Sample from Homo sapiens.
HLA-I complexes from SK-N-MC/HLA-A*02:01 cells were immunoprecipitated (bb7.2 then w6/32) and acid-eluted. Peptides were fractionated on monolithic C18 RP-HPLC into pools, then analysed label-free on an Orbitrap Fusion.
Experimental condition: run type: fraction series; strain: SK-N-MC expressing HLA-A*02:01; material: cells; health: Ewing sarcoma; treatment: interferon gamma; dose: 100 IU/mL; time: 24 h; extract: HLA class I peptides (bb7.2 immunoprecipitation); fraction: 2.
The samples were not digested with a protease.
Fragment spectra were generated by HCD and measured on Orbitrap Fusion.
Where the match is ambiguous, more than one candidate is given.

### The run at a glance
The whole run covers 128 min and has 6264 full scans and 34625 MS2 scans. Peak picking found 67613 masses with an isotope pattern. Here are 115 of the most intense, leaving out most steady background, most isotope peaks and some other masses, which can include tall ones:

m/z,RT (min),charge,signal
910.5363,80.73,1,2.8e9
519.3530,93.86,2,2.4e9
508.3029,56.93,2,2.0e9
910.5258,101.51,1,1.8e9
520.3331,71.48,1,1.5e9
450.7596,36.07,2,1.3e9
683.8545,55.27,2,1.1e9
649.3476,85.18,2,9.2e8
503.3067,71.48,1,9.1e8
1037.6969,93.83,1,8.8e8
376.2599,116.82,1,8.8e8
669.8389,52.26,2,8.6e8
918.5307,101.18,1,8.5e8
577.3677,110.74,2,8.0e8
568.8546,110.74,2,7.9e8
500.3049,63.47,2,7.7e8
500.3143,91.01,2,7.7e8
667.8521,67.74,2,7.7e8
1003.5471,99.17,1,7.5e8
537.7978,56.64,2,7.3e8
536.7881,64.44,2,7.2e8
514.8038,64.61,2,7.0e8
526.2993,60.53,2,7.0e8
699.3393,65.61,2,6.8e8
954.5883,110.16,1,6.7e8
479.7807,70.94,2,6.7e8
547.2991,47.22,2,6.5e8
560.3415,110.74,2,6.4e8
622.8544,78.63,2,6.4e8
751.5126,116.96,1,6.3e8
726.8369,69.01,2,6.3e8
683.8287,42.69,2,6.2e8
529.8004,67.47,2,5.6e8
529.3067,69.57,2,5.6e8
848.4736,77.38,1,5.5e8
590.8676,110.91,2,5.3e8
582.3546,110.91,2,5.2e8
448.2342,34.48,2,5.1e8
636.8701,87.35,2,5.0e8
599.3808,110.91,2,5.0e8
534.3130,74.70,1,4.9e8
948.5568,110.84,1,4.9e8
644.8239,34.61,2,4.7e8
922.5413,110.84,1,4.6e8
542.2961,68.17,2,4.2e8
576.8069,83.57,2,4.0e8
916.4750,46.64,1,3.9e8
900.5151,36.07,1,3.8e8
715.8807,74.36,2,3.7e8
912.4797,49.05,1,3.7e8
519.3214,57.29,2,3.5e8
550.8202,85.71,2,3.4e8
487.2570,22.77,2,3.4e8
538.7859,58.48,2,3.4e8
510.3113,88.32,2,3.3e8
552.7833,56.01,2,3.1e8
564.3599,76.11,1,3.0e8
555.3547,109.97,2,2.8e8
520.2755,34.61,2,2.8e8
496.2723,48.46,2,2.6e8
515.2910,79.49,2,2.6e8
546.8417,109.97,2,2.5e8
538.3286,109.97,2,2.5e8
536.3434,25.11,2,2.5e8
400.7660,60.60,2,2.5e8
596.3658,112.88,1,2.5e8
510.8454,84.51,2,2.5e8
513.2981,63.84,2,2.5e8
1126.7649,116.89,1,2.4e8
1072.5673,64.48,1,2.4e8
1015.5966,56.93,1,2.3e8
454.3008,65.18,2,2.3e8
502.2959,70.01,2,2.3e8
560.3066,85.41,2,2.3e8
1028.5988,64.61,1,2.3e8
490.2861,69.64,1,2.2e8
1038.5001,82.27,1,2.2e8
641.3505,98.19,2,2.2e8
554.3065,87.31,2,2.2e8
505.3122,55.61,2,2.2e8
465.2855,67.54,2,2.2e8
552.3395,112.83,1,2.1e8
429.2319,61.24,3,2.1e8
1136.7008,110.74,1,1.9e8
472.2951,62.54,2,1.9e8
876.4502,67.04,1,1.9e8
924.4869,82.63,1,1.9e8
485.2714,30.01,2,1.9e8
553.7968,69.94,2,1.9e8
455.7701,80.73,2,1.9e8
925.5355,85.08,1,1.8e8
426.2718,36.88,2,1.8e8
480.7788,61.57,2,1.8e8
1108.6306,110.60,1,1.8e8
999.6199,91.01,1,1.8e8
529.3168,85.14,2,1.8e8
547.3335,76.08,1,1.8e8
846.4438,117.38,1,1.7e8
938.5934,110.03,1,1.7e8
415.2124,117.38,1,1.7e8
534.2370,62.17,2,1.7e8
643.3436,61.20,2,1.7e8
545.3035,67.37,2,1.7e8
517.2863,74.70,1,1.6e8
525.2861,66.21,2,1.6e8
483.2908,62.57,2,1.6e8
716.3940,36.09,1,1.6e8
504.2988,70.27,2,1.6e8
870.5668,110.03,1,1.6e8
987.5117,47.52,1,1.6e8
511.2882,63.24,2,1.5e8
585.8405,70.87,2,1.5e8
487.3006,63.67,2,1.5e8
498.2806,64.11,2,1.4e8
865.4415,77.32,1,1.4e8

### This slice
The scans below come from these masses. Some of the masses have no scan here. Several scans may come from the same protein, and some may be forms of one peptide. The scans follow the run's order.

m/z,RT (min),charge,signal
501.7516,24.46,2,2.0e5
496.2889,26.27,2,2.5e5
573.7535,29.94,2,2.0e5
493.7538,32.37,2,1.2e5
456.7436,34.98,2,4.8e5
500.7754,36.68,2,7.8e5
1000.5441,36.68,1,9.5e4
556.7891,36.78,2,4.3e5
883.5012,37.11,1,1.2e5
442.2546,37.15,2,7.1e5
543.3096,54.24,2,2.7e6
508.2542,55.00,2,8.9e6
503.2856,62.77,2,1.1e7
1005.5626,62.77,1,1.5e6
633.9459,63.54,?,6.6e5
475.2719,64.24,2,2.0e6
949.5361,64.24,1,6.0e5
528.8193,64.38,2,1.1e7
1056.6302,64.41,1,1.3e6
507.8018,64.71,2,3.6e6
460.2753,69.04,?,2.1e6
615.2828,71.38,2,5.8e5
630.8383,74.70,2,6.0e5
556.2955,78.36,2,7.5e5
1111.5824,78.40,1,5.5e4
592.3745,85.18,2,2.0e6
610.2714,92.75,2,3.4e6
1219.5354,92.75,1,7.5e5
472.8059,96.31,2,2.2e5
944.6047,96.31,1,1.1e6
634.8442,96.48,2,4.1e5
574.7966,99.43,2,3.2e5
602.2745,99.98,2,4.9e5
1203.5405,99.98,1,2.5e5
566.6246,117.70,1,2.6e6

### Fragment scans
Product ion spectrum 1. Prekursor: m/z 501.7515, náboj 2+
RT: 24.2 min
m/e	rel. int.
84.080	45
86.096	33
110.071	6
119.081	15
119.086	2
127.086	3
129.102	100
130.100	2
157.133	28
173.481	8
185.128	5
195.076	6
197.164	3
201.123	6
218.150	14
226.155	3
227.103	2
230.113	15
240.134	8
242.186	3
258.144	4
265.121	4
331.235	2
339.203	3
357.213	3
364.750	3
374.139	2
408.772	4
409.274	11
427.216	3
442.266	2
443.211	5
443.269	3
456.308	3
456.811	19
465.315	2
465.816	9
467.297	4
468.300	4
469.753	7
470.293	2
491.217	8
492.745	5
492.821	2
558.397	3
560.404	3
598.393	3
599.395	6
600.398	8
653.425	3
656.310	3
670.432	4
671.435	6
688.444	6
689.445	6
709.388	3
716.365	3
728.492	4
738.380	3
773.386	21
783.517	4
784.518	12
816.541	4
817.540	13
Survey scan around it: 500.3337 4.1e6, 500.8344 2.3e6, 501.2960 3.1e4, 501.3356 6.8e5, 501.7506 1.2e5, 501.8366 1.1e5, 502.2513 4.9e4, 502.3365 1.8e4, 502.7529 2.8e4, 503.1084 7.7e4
Possible identities:
  TQGPKPEM[Oxidation]V (probable)
Fragment assignments: 84.080 K-NH3 immonium; 773.386 y7; 230.113 b2; 491.217 y4; 469.753 p-CH4SO^2; 201.123 y2-CH4SO; 443.211 b8^2; 492.745 p-H2O^2; 265.121 y2; 716.365 y6; 709.388 y7-CH4SO; 738.380 b7; 427.216 y4-CH4SO

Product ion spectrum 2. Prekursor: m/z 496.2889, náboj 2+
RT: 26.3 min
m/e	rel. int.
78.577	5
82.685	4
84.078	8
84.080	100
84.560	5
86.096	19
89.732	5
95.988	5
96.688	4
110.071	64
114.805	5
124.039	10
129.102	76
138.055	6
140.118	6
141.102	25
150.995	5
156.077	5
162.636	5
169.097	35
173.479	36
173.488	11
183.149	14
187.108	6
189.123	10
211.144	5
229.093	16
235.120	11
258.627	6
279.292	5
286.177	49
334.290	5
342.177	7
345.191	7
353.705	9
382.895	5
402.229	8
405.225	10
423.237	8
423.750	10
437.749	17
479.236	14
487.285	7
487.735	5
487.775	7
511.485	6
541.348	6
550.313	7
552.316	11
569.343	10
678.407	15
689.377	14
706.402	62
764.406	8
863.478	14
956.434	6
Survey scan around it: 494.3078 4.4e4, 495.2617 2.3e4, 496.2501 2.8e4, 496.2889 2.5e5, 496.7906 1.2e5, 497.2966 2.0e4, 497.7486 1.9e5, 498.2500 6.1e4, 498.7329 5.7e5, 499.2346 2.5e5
Possible identities:
  KVNNIHPAV (secure)
Fragment assignments: 84.080 K-NH3 immonium; 110.071 H immonium; 706.402 b6; 286.177 y3; 86.096 L/I immonium; 437.749 b8^2; 678.407 a6; 863.478 y8; 689.377 b6-NH3; 479.236 internal-NNIH; 552.316 b5-NH3; 569.343 b5; 189.123 y2; 405.225 y4-H2O; 353.705 b6^2; 764.406 y7; 402.229 b7^2; 423.237 y4; 345.191 b6-NH3^2; 342.177 internal-NNI; 487.775 p-NH3^2; 487.285 p-H2O^2; 541.348 a5; 211.144 b2-NH3

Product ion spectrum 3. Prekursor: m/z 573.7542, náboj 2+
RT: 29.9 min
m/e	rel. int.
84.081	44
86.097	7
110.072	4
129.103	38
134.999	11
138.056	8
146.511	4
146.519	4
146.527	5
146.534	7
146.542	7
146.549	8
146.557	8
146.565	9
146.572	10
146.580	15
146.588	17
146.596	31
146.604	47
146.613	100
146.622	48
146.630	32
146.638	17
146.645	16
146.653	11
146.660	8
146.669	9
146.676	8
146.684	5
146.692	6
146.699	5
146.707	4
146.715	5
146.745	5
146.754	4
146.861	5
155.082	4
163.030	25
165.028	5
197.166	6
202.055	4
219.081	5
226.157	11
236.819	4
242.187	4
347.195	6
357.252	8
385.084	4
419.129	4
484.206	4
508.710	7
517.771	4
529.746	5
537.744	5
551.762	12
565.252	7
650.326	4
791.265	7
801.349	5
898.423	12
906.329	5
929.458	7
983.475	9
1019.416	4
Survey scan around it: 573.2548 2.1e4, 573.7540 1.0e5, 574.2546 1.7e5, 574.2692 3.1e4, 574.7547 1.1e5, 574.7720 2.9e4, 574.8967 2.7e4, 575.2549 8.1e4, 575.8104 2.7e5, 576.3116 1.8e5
Possible identities: no reliable match

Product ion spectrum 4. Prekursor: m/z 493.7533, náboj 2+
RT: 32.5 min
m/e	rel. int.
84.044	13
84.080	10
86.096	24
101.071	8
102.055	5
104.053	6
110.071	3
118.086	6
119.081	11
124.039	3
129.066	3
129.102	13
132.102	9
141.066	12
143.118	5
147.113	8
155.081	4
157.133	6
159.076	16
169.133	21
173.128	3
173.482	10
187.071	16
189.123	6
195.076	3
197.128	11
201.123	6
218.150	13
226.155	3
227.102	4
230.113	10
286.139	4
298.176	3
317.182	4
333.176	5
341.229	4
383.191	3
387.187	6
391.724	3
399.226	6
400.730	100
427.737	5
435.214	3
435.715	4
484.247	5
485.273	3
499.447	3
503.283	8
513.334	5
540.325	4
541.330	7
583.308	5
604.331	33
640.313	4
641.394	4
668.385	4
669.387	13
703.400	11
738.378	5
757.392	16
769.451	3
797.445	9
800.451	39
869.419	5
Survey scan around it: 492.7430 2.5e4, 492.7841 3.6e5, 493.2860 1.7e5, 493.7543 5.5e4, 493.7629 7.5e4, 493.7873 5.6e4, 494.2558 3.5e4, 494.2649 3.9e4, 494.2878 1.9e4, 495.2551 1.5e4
Against scan 1, the neutral mass is about 16.00 Da lighter. Shared peaks include that scan's b2 and b7. Moved by the same mass, divided by the ion's charge: that scan's b8^2 to 435.214, y7 to 757.392.
Possible identities:
  TQGPKPEMV (favoured)
Fragment assignments: 757.392 y7; 84.044 E-H2O immonium; 84.080 K-NH3 immonium; 230.113 b2; 101.071 Q immonium; 104.053 M immonium; 118.086 y1; 738.378 b7; 102.055 E immonium; 869.419 b8; 435.715 b8^2 isotope; 435.214 b8^2
Probable second peptide in the scan: ALRAGAQQGL [z=2] - 132.102 y1; 189.123 y2; 317.182 y3; 341.229 b3; 540.325 b6; 668.385 b7

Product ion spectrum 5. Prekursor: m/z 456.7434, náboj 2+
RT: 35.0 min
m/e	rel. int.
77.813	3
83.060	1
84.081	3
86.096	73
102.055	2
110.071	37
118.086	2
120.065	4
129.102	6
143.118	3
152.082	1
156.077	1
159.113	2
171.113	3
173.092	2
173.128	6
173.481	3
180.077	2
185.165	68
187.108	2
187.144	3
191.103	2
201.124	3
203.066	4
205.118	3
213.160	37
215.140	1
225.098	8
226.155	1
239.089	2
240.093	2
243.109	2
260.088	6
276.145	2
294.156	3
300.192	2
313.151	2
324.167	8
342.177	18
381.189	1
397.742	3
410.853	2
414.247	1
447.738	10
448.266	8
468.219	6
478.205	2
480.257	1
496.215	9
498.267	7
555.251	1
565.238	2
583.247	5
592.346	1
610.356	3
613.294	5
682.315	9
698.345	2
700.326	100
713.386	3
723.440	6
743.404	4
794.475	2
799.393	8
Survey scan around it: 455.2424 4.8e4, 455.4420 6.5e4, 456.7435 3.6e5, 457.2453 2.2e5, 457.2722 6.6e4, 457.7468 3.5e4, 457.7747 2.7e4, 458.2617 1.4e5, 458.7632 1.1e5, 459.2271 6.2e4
Possible identities:
  LVSDGVHSV (secure)
Fragment assignments: 700.326 y7; 86.096 L/I immonium; 185.165 a2; 110.071 H immonium; 213.160 b2; 342.177 y3; 447.738 p-H2O^2; 682.315 y7-H2O; 799.393 y8; 225.098 internal-HS; 324.167 y3-H2O; 498.267 y5; 260.088 internal-SDG; 613.294 y6; 203.066 internal-SD; 205.118 y2; 294.156 internal-GVH; 118.086 y1; 187.108 y2-H2O; 300.192 b3; 381.189 internal-GVHS; 480.257 y5-H2O

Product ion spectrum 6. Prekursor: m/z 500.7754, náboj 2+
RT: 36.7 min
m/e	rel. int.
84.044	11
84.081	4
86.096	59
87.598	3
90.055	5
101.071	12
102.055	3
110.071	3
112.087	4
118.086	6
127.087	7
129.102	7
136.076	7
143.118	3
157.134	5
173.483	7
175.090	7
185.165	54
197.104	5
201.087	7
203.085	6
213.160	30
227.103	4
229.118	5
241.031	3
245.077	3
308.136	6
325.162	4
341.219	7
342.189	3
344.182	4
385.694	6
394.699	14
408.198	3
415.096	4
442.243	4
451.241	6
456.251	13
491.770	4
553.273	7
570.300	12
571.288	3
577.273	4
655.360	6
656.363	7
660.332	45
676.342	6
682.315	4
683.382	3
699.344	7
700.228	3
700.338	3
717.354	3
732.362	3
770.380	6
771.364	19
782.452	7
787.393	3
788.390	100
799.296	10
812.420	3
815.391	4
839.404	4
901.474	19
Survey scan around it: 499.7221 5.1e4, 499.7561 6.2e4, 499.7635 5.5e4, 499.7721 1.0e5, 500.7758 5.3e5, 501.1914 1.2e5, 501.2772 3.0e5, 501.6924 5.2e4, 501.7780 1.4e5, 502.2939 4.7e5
Possible identities:
  VLQGRLDEA (secure)
Fragment assignments: 788.390 y7; 86.096 L/I immonium; 185.165 a2; 660.332 y6; 213.160 b2; 771.364 y7-NH3; 901.474 y8; 394.699 y7^2; 456.251 b8^2; 101.071 Q immonium; 84.044 E-H2O immonium; 782.452 b7; 201.087 y2-H2O; 341.219 b3; 770.380 y7-H2O; 385.694 y7-H2O^2; 451.241 y8^2; 90.055 y1; 229.118 internal-LD; 442.243 internal-GRLD; 491.770 p-H2O^2; 112.087 R-NH3 immonium; 245.077 internal-DE; 342.189 internal-QGR; 102.055 E immonium

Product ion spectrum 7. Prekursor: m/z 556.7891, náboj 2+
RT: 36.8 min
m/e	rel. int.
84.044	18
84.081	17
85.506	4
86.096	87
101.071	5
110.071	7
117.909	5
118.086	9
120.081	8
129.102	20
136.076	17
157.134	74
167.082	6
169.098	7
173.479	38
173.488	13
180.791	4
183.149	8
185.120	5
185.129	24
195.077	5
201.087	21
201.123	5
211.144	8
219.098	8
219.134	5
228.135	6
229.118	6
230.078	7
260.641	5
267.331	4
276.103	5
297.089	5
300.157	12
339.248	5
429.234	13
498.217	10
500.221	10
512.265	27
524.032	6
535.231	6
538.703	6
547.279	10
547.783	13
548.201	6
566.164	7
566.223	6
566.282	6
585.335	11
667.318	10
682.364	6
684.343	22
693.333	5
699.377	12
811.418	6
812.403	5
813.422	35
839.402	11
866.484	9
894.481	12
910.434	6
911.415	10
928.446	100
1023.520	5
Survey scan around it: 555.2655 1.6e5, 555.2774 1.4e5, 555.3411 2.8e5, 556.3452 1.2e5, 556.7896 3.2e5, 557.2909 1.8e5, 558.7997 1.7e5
Possible identities:
  ALDNNRPLEA (secure)
Fragment assignments: 928.446 y8; 86.096 L/I immonium; 157.134 a2; 813.422 y7; 512.265 b9^2; 185.129 b2; 684.343 b6; 201.087 y2-H2O; 84.044 E-H2O immonium; 429.234 y4; 547.783 p-H2O^2; 894.481 b8; 699.377 y6; 300.157 b3; 585.335 y5; 667.318 b6-NH3; 911.415 y8-NH3; 500.221 internal-DNNR; 866.484 a8; 219.098 y2; 183.149 internal-PL-CO; 211.144 internal-PL; 230.078 internal-DN; 229.118 internal-LD; 910.434 y8-H2O; 1023.520 b9; 201.123 internal-LD-CO

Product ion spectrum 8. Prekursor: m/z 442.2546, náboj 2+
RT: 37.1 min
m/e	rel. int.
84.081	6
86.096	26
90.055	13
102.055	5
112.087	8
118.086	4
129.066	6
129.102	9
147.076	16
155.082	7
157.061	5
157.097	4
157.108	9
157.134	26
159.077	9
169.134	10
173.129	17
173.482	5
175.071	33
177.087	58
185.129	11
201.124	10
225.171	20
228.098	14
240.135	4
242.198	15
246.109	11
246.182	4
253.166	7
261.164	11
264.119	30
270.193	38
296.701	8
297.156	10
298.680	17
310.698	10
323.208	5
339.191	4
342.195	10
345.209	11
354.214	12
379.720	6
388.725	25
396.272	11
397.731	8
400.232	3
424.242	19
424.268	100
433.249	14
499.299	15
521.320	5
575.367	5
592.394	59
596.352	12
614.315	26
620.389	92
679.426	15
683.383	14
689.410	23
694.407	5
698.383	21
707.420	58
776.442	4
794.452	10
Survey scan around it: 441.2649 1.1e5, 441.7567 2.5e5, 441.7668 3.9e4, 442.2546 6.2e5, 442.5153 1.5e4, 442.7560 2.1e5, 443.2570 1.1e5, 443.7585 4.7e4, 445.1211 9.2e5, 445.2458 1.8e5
Possible identities:
  RLPGPVSSA (secure)
Fragment assignments: 424.268 b4; 620.389 b6; 592.394 a6; 177.087 y2; 707.420 b7; 270.193 b2; 175.071 internal-SS; 264.119 y3; 614.315 y7; 86.096 L/I immonium; 388.725 b8-H2O^2; 689.410 b7-H2O; 147.076 internal-SS-CO; 242.198 a2; 679.426 a7; 433.249 p-H2O^2; 90.055 y1; 354.214 b7^2; 261.164 b5^2; 246.109 y3-H2O; 345.209 b7-H2O^2; 396.272 a4; 794.452 b8; 310.698 b6^2; 159.077 y2-H2O; 397.731 b8^2; 112.087 R-NH3 immonium; 253.166 b2-NH3; 155.082 internal-PG; 521.320 b5; 157.061 internal-SS-H2O; 776.442 b8-H2O

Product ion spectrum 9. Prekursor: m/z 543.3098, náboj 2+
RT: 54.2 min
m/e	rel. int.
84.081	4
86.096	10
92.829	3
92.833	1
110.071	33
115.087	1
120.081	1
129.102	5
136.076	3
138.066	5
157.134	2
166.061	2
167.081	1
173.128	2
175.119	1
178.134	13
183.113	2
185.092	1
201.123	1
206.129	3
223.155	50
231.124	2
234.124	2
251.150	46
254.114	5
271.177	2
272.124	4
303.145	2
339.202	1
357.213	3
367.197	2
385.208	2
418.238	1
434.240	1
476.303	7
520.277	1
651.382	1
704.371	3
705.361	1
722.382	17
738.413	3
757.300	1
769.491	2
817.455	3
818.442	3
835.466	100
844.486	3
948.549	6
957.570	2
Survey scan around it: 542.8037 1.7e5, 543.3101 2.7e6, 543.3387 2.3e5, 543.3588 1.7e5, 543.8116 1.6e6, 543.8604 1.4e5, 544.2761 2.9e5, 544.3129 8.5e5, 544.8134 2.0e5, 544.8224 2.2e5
Possible identities:
  HLPSVTYLR (uncertain)
  HLPSSIYRL (outside chance)
Another sequence also explains some of the peaks.
Fragment assignments for the leading candidate: 835.466 y7; 223.155 a2; 251.150 b2; 110.071 H immonium; 86.096 L/I immonium; 948.549 y8; 818.442 y7-NH3; 136.076 Y immonium; 738.413 y6; 817.455 y7-H2O; 183.113 internal-VT-H2O; 173.128 internal-VT-CO; 271.177 y2-NH3; 385.208 internal-PSVT; 418.238 y7^2; 175.119 y1; 434.240 y3-NH3; 167.081 internal-PS-H2O; 185.092 internal-PS; 201.123 internal-VT; 651.382 y5

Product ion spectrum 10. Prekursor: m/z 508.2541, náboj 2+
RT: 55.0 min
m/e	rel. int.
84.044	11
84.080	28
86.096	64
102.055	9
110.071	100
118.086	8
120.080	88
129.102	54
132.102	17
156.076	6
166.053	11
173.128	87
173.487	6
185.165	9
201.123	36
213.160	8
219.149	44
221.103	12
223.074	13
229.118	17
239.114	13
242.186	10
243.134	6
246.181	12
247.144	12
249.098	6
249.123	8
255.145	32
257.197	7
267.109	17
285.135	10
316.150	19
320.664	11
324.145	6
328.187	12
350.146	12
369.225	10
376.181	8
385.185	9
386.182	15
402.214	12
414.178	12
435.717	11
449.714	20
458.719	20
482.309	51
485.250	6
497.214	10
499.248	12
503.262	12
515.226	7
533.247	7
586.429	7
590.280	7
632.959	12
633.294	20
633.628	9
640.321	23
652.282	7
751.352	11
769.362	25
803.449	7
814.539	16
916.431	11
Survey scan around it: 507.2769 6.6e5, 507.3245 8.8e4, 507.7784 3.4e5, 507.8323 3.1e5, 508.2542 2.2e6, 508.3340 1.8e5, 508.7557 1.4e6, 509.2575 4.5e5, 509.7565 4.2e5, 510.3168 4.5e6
Possible identities:
  VFEHTFHV (secure)
Fragment assignments: 110.071 H immonium; 120.080 F immonium; 219.149 a2; 255.145 y2; 769.362 y6; 640.321 y5; 458.719 y7^2; 449.714 b7^2; 386.182 internal-HTF; 402.214 y3; 499.248 p-H2O^2; 247.144 b2; 503.262 y4; 414.178 internal-FEH; 751.352 y6-H2O; 916.431 y7; 320.664 y5^2; 84.044 E-H2O immonium; 102.055 E immonium; 385.185 y6^2; 118.086 y1; 515.226 internal-FEHT; 485.250 y4-H2O

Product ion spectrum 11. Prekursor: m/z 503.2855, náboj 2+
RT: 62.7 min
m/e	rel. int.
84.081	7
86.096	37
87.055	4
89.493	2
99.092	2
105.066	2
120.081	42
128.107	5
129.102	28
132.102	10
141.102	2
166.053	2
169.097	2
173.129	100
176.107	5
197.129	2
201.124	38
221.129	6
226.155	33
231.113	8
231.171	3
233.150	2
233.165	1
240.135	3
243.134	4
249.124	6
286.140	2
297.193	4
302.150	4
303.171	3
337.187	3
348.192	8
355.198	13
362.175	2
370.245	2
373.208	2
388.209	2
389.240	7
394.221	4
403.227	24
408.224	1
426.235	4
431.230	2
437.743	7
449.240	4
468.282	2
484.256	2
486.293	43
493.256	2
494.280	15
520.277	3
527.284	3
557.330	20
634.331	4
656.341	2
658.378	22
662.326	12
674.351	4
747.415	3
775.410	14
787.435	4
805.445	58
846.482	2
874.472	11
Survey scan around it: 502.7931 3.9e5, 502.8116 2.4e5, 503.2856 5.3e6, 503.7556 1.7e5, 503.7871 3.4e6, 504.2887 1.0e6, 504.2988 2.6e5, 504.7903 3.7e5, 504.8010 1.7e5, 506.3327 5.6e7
Possible identities:
  SIFTAPKEI (secure)
Fragment assignments: 173.129 a2; 805.445 y7; 486.293 y4; 120.081 F immonium; 201.124 b2; 86.096 L/I immonium; 226.155 internal-PK; 403.227 y7^2; 658.378 y6; 557.330 y5; 494.280 p-H2O^2; 355.198 internal-PKE; 874.472 b8; 132.102 y1; 348.192 b3; 231.113 internal-FT-H2O; 84.081 K-NH3 immonium; 389.240 y3; 221.129 internal-FT-CO; 249.124 internal-FT; 787.435 y7-H2O; 243.134 y2-H2O; 426.235 internal-APKE; 297.193 internal-APK; 449.240 b4; 394.221 y7-H2O^2; 520.277 b5; 337.187 internal-PKE-H2O; 141.102 internal-AP-CO; 169.097 internal-AP; 468.282 y4-H2O; 431.230 b4-H2O

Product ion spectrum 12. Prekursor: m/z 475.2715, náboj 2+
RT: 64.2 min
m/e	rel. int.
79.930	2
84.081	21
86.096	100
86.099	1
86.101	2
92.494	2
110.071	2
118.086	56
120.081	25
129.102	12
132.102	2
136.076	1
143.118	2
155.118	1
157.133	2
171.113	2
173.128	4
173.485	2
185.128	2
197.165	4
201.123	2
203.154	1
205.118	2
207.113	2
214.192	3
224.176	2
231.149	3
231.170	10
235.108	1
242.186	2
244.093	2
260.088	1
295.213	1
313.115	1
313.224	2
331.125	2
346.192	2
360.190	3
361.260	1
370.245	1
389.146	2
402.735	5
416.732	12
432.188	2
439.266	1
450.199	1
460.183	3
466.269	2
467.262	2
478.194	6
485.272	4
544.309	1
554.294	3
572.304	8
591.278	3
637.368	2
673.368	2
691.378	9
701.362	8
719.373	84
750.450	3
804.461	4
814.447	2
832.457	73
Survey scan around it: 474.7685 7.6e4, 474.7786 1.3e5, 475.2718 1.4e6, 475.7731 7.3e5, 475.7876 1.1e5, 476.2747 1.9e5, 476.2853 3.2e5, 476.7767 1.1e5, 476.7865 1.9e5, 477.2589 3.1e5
Possible identities:
  KLAGDSFIV (secure)
Fragment assignments: 86.096 L/I immonium; 719.373 b7; 832.457 b8; 118.086 y1; 120.081 F immonium; 84.081 K-NH3 immonium; 416.732 b8^2; 231.170 y2; 691.378 a7; 701.362 b7-H2O; 572.304 b6; 485.272 b5; 804.461 a8; 554.294 b6-H2O; 214.192 a2; 360.190 b7^2; 313.224 b3; 467.262 b5-H2O; 466.269 p-H2O^2; 242.186 b2; 814.447 b8-H2O; 207.113 internal-SF-CO; 331.125 internal-AGDS; 157.133 internal-LA-CO; 244.093 internal-AGD; 185.128 internal-LA; 224.176 b2-H2O; 235.108 internal-SF; 295.213 b3-H2O; 544.309 a6; 370.245 b4; 260.088 internal-GDS

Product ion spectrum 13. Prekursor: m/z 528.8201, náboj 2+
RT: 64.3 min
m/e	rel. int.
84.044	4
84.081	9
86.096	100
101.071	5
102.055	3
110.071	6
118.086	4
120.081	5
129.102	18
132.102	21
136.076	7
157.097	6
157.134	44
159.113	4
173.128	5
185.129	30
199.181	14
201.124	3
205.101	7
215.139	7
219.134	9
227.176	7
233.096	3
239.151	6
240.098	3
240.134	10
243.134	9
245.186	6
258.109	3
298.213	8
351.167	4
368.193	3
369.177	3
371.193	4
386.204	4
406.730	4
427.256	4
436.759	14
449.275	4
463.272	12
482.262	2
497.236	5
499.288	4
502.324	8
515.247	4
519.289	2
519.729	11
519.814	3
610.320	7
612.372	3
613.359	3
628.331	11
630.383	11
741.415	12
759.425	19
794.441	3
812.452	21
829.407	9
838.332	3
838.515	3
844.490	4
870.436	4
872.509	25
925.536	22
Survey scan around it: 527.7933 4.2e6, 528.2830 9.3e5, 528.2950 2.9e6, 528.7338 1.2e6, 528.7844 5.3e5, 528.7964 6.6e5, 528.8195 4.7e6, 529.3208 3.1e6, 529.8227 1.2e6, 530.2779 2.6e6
Possible identities:
  ALLEQKELL (secure)
Fragment assignments: 86.096 L/I immonium; 157.134 a2; 185.129 b2; 872.509 y7; 925.536 b8; 132.102 y1; 812.452 b7; 759.425 y6; 436.759 y7^2; 741.415 y6-H2O; 463.272 b8^2; 630.383 y5; 84.081 K-NH3 immonium; 243.134 internal-LE; 298.213 b3; 502.324 y4; 215.139 internal-LE-CO; 227.176 y2-H2O; 245.186 y2; 101.071 Q immonium; 499.288 internal-LEQK; 427.256 b4; 386.204 internal-EQK; 515.247 internal-EQKE; 406.730 b7^2; 371.193 internal-LEQ; 84.044 E-H2O immonium; 794.441 b7-H2O; 240.098 internal-EQ-H2O; 612.372 y5-H2O; 613.359 y5-NH3; 519.814 p-H2O^2; 102.055 E immonium; 368.193 internal-EQK-H2O; 258.109 internal-EQ

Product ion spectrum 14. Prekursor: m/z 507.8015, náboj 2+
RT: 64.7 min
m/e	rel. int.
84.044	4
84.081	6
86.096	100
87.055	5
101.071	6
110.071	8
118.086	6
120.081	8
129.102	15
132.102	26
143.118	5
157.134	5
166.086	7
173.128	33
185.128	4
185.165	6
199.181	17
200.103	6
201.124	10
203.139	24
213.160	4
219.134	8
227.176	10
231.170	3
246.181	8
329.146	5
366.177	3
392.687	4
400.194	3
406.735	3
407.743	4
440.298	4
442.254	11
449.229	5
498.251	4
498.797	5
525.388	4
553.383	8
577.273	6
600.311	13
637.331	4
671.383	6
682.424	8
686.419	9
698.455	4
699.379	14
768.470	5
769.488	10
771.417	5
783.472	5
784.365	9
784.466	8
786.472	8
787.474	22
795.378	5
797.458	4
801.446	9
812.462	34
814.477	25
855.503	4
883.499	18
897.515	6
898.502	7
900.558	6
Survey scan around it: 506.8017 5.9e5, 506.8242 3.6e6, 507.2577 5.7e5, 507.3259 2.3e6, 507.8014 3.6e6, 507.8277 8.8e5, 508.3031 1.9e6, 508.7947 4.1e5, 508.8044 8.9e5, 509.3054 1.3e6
Possible identities:
  SLQDRVIAL (secure)
Fragment assignments: 86.096 L/I immonium; 812.462 b7; 173.128 a2; 132.102 y1; 814.477 y7; 203.139 y2; 883.499 b8; 699.379 b6; 600.311 b5; 442.254 b8^2; 201.124 b2; 686.419 y6; 784.466 a7; 185.165 internal-VI-CO; 101.071 Q immonium; 671.383 a6; 498.797 p-H2O^2; 213.160 internal-VI; 84.044 Q-NH3 immonium; 407.743 y7^2; 797.458 y7-NH3; 185.128 y2-H2O; 855.503 a8; 400.194 internal-QDR; 406.735 b7^2
Probable second peptide in the scan: RLLGLETNV [z=2] - 118.086 y1; 440.298 b4; 553.383 b5; 682.424 b6; 783.472 b7; 897.515 b8

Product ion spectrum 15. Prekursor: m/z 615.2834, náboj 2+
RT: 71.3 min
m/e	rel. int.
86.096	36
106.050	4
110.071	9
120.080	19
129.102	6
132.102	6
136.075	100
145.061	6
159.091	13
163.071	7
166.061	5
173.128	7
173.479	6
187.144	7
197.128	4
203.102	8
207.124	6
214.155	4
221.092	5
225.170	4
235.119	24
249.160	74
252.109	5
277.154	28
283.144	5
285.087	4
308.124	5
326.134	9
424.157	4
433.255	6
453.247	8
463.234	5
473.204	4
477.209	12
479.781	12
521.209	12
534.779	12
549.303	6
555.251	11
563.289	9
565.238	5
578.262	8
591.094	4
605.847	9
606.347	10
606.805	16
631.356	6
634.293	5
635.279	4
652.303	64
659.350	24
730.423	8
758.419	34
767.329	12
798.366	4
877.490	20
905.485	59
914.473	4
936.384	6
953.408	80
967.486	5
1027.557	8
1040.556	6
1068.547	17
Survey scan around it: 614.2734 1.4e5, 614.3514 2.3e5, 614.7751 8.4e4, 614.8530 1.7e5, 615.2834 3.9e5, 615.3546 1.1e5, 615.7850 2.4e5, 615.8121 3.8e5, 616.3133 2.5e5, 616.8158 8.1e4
Possible identities:
  YIWDPHNGDI (secure)
Fragment assignments: 136.075 Y immonium; 953.408 y8; 249.160 a2; 652.303 y6; 86.096 L/I immonium; 277.154 b2; 235.119 internal-PH; 159.091 W immonium; 521.209 internal-PHNGD; 477.209 y8^2; 767.329 y7; 555.251 y5; 110.071 H immonium; 578.262 b4; 936.384 y8-NH3; 132.102 y1; 207.124 internal-PH-CO; 463.234 b3; 634.293 y6-H2O; 252.109 internal-HN; 424.157 internal-HNGD; 635.279 y6-NH3
Probable second peptide in the scan: RLYPEVFYGS [z=2] - 106.050 y1; 163.071 y2; 326.134 y3; 433.255 b3; 473.204 y4; 659.350 b5; 758.419 b6; 798.366 y7; 905.485 b7; 1068.547 b8

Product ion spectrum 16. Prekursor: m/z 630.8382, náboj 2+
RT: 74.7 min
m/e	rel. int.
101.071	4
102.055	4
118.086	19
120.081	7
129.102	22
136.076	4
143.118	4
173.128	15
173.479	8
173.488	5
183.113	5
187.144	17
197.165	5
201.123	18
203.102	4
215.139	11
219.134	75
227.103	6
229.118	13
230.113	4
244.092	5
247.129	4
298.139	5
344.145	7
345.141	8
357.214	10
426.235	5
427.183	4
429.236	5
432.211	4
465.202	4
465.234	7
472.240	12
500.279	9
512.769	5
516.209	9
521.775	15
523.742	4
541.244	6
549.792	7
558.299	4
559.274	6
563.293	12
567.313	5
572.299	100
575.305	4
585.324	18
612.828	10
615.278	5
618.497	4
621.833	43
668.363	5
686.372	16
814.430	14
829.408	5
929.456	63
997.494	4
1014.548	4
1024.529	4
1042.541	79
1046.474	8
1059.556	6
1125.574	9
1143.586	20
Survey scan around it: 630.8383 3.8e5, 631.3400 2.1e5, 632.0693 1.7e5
Possible identities:
  KLDDLTQDLTV (secure)
Fragment assignments: 572.299 b10^2; 1042.541 b9; 219.134 y2; 929.456 b8; 621.833 p-H2O^2; 1143.586 b10; 118.086 y1; 201.123 y2-H2O; 585.324 b5; 187.144 internal-LT-CO; 686.372 b6; 521.775 b9^2; 814.430 b7; 229.118 internal-LD; 472.240 b4; 563.293 b10-H2O^2; 215.139 internal-LT; 357.214 b3; 1125.574 b10-H2O; 345.141 internal-TQD; 465.234 b8^2; 344.145 internal-LDD; 429.236 y4-H2O; 244.092 internal-QD; 567.313 b5-H2O; 512.769 b9-H2O^2; 668.363 b6-H2O; 1024.529 b9-H2O; 230.113 internal-TQ; 101.071 Q immonium; 1014.548 a9; 575.305 y5

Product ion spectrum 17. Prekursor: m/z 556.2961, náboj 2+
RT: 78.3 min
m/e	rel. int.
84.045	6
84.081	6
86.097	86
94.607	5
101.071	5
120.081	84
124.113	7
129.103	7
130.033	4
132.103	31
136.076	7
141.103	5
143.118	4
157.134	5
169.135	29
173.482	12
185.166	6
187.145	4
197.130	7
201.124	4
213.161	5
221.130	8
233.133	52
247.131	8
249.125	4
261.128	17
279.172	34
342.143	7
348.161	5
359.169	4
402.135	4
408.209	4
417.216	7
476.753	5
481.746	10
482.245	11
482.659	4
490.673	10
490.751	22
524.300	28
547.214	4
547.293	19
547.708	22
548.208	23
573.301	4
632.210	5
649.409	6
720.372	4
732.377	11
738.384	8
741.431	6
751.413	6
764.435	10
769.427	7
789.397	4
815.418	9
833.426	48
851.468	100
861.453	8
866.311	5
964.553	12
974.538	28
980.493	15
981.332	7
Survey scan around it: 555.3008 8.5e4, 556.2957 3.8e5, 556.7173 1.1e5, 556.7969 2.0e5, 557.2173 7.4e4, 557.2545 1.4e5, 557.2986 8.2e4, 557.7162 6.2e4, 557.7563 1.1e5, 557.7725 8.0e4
Possible identities:
  M[Oxidation]LSDRLTFL (secure)
Fragment assignments: 851.468 y7; 86.097 L/I immonium; 120.081 F immonium; 233.133 a2; 833.426 b7; 279.172 y2; 132.103 y1; 524.300 p-CH4SO^2; 490.751 b8^2; 547.293 p-H2O^2; 261.128 b2; 980.493 b8; 964.553 y8; 732.377 b6; 482.245 b8-H2O^2 isotope; 764.435 y6; 481.746 b8-H2O^2; 815.418 b7-H2O; 221.130 internal-TF-CO; 197.130 b2-CH4SO; 417.216 b7^2; 769.427 b7-CH4SO; 649.409 y5; 348.161 b3; 249.125 internal-TF; 359.169 internal-SDR; 201.124 internal-LS; 408.209 b7-H2O^2

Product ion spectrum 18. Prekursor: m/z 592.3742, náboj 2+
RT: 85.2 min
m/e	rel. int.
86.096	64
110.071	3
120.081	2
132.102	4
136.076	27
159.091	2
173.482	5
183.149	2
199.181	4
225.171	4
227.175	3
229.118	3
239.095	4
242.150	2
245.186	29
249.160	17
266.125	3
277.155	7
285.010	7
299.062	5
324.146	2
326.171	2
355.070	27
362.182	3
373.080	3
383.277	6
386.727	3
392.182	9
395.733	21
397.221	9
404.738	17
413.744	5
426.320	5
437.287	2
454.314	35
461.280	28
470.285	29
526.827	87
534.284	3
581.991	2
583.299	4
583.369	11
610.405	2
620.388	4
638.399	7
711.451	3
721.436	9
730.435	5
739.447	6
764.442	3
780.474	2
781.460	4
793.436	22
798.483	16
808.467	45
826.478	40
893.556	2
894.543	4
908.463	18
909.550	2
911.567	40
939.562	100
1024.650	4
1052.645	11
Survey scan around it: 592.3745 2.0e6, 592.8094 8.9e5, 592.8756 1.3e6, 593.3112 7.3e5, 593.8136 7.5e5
Possible identities:
  RLLAPSTSLLL (secure)
Fragment assignments: 939.562 b9; 526.827 b10^2; 86.096 L/I immonium; 808.467 b8-H2O; 911.567 a9; 826.478 b8; 454.314 b4; 245.186 y2; 470.285 b9^2; 461.280 b9-H2O^2; 404.738 b8-H2O^2; 798.483 a8; 1052.645 b10; 583.369 p-H2O^2; 721.436 b7-H2O; 638.399 b6; 739.447 b7; 383.277 b3; 730.435 y7; 426.320 a4; 413.744 b8^2; 132.102 y1; 1024.650 a10; 620.388 b6-H2O; 711.451 a7; 227.175 y2-H2O; 610.405 a6; 437.287 b4-NH3
Probable second peptide in the scan: YLDPLWHQL [z=2] - 277.155 b2; 392.182 b3; 397.221 y3; 583.299 y4; 793.436 y6; 908.463 y7

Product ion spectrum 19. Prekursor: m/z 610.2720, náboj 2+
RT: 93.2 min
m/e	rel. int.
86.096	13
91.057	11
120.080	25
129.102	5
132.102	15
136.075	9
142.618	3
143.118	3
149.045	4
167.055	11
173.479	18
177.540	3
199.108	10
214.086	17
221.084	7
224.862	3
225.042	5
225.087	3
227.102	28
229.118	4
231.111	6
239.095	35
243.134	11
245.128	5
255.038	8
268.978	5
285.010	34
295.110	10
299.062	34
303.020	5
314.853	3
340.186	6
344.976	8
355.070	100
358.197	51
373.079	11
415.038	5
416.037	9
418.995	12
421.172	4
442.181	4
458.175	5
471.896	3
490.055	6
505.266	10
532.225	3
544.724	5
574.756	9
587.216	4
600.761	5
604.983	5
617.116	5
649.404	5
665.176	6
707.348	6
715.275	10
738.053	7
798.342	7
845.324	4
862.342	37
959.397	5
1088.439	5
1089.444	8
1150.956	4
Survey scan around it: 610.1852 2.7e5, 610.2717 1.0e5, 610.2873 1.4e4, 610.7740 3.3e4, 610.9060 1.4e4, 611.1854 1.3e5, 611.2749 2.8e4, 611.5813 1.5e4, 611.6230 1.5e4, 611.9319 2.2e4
Possible identities:
  FM[Oxidation]YEQFPEL (secure)
Fragment assignments: 358.197 y3; 862.342 b6; 120.080 F immonium; 132.102 y1; 86.096 L/I immonium; 243.134 y2-H2O; 715.275 b5; 295.110 b2; 505.266 y4; 136.075 Y immonium; 798.342 b6-CH4SO; 340.186 y3-H2O; 231.111 b2-CH4SO; 959.397 b7; 458.175 b3; 1088.439 b8; 421.172 internal-YEQ; 845.324 b6-NH3; 587.216 b4

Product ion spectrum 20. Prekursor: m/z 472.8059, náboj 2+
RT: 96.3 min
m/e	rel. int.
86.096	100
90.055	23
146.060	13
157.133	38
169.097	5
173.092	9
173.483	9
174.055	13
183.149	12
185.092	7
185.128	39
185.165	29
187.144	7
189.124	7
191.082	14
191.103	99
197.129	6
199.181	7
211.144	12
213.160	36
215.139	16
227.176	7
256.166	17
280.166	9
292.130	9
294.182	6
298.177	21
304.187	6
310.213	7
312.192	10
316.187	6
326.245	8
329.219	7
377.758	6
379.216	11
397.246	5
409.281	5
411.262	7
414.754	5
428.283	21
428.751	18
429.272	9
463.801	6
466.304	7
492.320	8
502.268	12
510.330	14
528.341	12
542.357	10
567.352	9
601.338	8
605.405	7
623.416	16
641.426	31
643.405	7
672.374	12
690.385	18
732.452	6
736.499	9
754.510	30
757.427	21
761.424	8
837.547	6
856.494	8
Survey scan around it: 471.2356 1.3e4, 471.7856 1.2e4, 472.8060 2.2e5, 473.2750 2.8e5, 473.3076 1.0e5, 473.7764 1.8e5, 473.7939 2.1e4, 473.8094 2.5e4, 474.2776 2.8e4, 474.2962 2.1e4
Possible identities:
  VLITTLITA (secure)
Fragment assignments: 86.096 L/I immonium; 191.103 y2; 213.160 b2; 641.426 b6; 754.510 b7; 185.165 a2; 90.055 y1; 298.177 internal-ITT-H2O; 215.139 internal-IT; 623.416 b6-H2O; 510.330 b5-H2O; 528.341 b5; 736.499 b7-H2O; 429.272 internal-LITT; 173.092 y2-H2O; 326.245 b3; 187.144 internal-IT-CO; 227.176 internal-LI; 199.181 internal-LI-CO; 197.129 internal-IT-H2O; 304.187 y3; 463.801 p-H2O^2; 316.187 internal-ITT; 732.452 y7; 837.547 b8-H2O; 409.281 b4-H2O

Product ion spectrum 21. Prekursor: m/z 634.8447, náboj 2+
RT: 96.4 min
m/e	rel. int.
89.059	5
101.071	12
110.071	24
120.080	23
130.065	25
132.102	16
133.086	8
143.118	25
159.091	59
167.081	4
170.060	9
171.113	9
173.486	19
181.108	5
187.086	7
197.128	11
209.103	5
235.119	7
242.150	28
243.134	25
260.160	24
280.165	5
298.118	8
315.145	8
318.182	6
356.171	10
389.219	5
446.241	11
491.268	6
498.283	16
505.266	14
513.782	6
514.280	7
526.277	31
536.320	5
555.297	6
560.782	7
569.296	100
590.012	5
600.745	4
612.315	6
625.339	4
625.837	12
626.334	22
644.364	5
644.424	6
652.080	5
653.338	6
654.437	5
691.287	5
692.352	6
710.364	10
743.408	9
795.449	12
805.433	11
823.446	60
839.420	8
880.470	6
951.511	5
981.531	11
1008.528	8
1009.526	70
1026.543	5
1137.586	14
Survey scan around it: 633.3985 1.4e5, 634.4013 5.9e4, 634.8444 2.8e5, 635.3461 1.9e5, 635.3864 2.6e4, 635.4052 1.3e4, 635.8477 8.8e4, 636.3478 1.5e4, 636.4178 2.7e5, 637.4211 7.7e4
Possible identities:
  GLFAHPSLWQL (secure)
Fragment assignments: 569.296 b10^2; 1009.526 b9; 823.446 b8; 159.091 W immonium; 526.277 b5; 242.150 y2-H2O; 243.134 y2-NH3; 143.118 a2; 110.071 H immonium; 260.160 y2; 120.080 F immonium; 626.334 p-NH3^2; 132.102 y1; 498.283 a5; 1137.586 b10; 505.266 b9^2; 101.071 Q immonium; 795.449 a8; 625.837 p-H2O^2; 981.531 a9; 446.241 y3; 805.433 b8-H2O; 356.171 internal-FAH; 710.364 b7; 171.113 b2; 743.408 y6; 315.145 internal-WQ; 235.119 internal-HP; 560.782 b10-NH3^2; 318.182 b3; 880.470 y7; 612.315 internal-PSLWQ; 692.352 b7-H2O; 181.108 internal-AH-CO; 209.103 internal-AH; 951.511 y8; 389.219 b4

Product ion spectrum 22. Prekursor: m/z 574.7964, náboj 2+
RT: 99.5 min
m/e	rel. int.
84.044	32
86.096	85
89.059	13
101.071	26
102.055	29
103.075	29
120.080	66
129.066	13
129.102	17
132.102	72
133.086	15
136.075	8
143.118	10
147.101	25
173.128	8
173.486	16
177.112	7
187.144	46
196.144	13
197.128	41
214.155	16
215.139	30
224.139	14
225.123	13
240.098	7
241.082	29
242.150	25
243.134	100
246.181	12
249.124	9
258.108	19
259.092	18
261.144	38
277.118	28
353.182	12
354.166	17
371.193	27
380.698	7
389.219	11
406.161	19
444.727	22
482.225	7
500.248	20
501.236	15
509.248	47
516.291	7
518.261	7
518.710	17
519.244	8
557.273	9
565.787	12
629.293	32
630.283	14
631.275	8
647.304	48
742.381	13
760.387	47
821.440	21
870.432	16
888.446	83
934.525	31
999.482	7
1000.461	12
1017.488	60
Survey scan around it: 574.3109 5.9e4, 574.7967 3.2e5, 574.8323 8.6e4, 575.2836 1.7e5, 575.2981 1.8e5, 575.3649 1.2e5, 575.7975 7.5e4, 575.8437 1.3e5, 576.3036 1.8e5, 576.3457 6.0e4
Possible identities:
  QLFEELQEL (secure)
Fragment assignments: 243.134 y2-H2O; 86.096 L/I immonium; 888.446 b7; 132.102 y1; 120.080 F immonium; 1017.488 b8; 647.304 b5; 760.387 b6; 261.144 y2; 84.044 E-H2O immonium; 629.293 b5-H2O; 102.055 E immonium; 241.082 internal-EE-H2O; 277.118 internal-FE; 371.193 y3-H2O; 101.071 a1; 242.150 b2; 500.248 b4-H2O; 258.108 internal-QE; 406.161 internal-FEE; 259.092 internal-EE; 870.432 b7-H2O; 214.155 a2; 501.236 b4-NH3; 224.139 b2-H2O; 225.123 b2-NH3; 742.381 b6-H2O; 1000.461 b8-NH3; 565.787 p-H2O^2; 389.219 b3; 249.124 internal-FE-CO; 519.244 internal-LFEE; 240.098 internal-QE-H2O; 999.482 b8-H2O; 518.261 b4

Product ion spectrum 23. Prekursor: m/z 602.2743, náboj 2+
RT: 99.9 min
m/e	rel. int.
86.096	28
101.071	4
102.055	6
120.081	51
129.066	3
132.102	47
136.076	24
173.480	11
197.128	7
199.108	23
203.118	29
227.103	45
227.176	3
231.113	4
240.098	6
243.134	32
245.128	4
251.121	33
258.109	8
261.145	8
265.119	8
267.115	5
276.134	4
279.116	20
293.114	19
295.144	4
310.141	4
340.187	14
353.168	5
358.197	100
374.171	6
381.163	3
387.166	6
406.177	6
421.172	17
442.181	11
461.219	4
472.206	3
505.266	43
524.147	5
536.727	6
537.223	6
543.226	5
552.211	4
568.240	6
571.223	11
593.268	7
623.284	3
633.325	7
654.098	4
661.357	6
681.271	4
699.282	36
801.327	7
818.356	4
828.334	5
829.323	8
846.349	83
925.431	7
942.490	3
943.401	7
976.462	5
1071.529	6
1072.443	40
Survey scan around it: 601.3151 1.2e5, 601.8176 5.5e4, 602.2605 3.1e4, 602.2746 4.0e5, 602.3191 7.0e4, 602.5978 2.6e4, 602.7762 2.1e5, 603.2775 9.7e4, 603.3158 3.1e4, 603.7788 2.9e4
Against scan 19, this peptide measures about 16.00 Da lighter. The peaks in common include that scan's y1, y3 and y4. Moved by the same mass: scan 19's b2 to 279.116, b3 to 442.181, b4 to 571.223, b5 to 699.282, b6 to 846.349.
Possible identities:
  FMYEQFPEL (secure)
Fragment assignments: 358.197 y3; 846.349 b6; 120.081 F immonium; 132.102 y1; 227.103 internal-PE; 505.266 y4; 1072.443 b8; 699.282 b5; 251.121 a2; 243.134 y2-H2O; 86.096 L/I immonium; 136.076 Y immonium; 199.108 internal-PE-CO; 279.116 b2; 293.114 internal-YE; 421.172 internal-YEQ; 340.187 y3-H2O; 571.223 b4; 442.181 b3; 261.145 y2; 829.323 b6-NH3; 265.119 internal-YE-CO; 258.109 internal-EQ; 593.268 p-H2O^2; 943.401 b7; 633.325 y5; 925.431 y7; 374.171 internal-FPE; 102.055 E immonium; 240.098 internal-EQ-H2O; 568.240 internal-YEQF; 543.226 a4; 828.334 b6-H2O; 245.128 internal-FP; 276.134 internal-QF; 818.356 a6; 552.211 internal-MYEQ; 101.071 Q immonium; 681.271 b5-H2O

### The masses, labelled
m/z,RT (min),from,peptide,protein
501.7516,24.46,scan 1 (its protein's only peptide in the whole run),TQGPKPEM[Oxidation]V,PTPRU (rests on one peptide)
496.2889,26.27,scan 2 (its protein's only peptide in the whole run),KVNNIHPAV,KDM6A (or a close relative) (rests on one peptide)
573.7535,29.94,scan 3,unknown,-
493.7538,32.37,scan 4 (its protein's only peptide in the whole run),TQGPKPEMV (uncertain),"PTPRU, if the peptide is right (rests on one peptide)"
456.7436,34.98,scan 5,LVSDGVHSV,CELSR2
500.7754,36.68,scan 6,VLQGRLDEA,NUP85
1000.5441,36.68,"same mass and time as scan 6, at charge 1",VLQGRLDEA,NUP85
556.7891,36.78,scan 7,ALDNNRPLEA,CELSR2
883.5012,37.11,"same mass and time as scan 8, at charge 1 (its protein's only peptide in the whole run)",RLPGPVSSA,C8orf33 (rests on one peptide)
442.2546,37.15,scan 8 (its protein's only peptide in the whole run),RLPGPVSSA,C8orf33 (rests on one peptide)
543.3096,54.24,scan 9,HLPSVTYLR (uncertain),-
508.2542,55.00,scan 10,VFEHTFHV,GARS1
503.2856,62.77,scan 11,SIFTAPKEI,MOV10
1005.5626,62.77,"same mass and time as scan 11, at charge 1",SIFTAPKEI,MOV10
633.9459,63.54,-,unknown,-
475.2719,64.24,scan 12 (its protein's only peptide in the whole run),KLAGDSFIV,TAF1D (rests on one peptide)
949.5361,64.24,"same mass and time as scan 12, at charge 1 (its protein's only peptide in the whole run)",KLAGDSFIV,TAF1D (rests on one peptide)
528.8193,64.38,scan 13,ALLEQKELL,NUP85
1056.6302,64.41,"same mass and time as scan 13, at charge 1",ALLEQKELL,NUP85
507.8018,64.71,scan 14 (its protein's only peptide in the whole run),SLQDRVIAL,CEP128 (rests on one peptide)
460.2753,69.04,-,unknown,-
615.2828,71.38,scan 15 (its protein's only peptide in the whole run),YIWDPHNGDI,WSB1 (rests on one peptide)
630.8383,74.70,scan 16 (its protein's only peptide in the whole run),KLDDLTQDLTV,CEP43 (rests on one peptide)
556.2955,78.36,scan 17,M[Oxidation]LSDRLTFL,NUP85
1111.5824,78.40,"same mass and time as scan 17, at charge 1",M[Oxidation]LSDRLTFL,NUP85
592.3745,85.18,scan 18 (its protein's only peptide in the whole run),RLLAPSTSLLL,AP5S1 (rests on one peptide)
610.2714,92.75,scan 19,FM[Oxidation]YEQFPEL,CLINT1
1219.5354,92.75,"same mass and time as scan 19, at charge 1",FM[Oxidation]YEQFPEL,CLINT1
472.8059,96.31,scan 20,VLITTLITA,MOV10
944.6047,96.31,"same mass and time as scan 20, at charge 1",VLITTLITA,MOV10
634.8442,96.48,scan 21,GLFAHPSLWQL,NUP85
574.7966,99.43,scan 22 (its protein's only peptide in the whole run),QLFEELQEL,HMOX1 (rests on one peptide)
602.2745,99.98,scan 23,FMYEQFPEL,CLINT1
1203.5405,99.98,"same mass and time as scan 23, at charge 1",FMYEQFPEL,CLINT1
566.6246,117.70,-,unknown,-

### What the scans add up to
- Scans 5 and 7: 2 peptides of Cadherin EGF LAG seven-pass G-type receptor 2 (CELSR2, Q9HCU4). These scans cover residues 1087-1096 and 1101-1109 of its 2923 residues.
- Scans 6, 13, 17 and 21: 4 peptides of Nuclear pore complex protein Nup85 (NUP85, Q9BW27). These scans cover residues 204-212, 293-301, 409-419 and 530-538 of its 656 residues.
- Scans 11 and 20: 2 peptides of Helicase MOV-10 (MOV10, Q9HCE1). These scans cover residues 312-320 and 618-626 of its 1003 residues.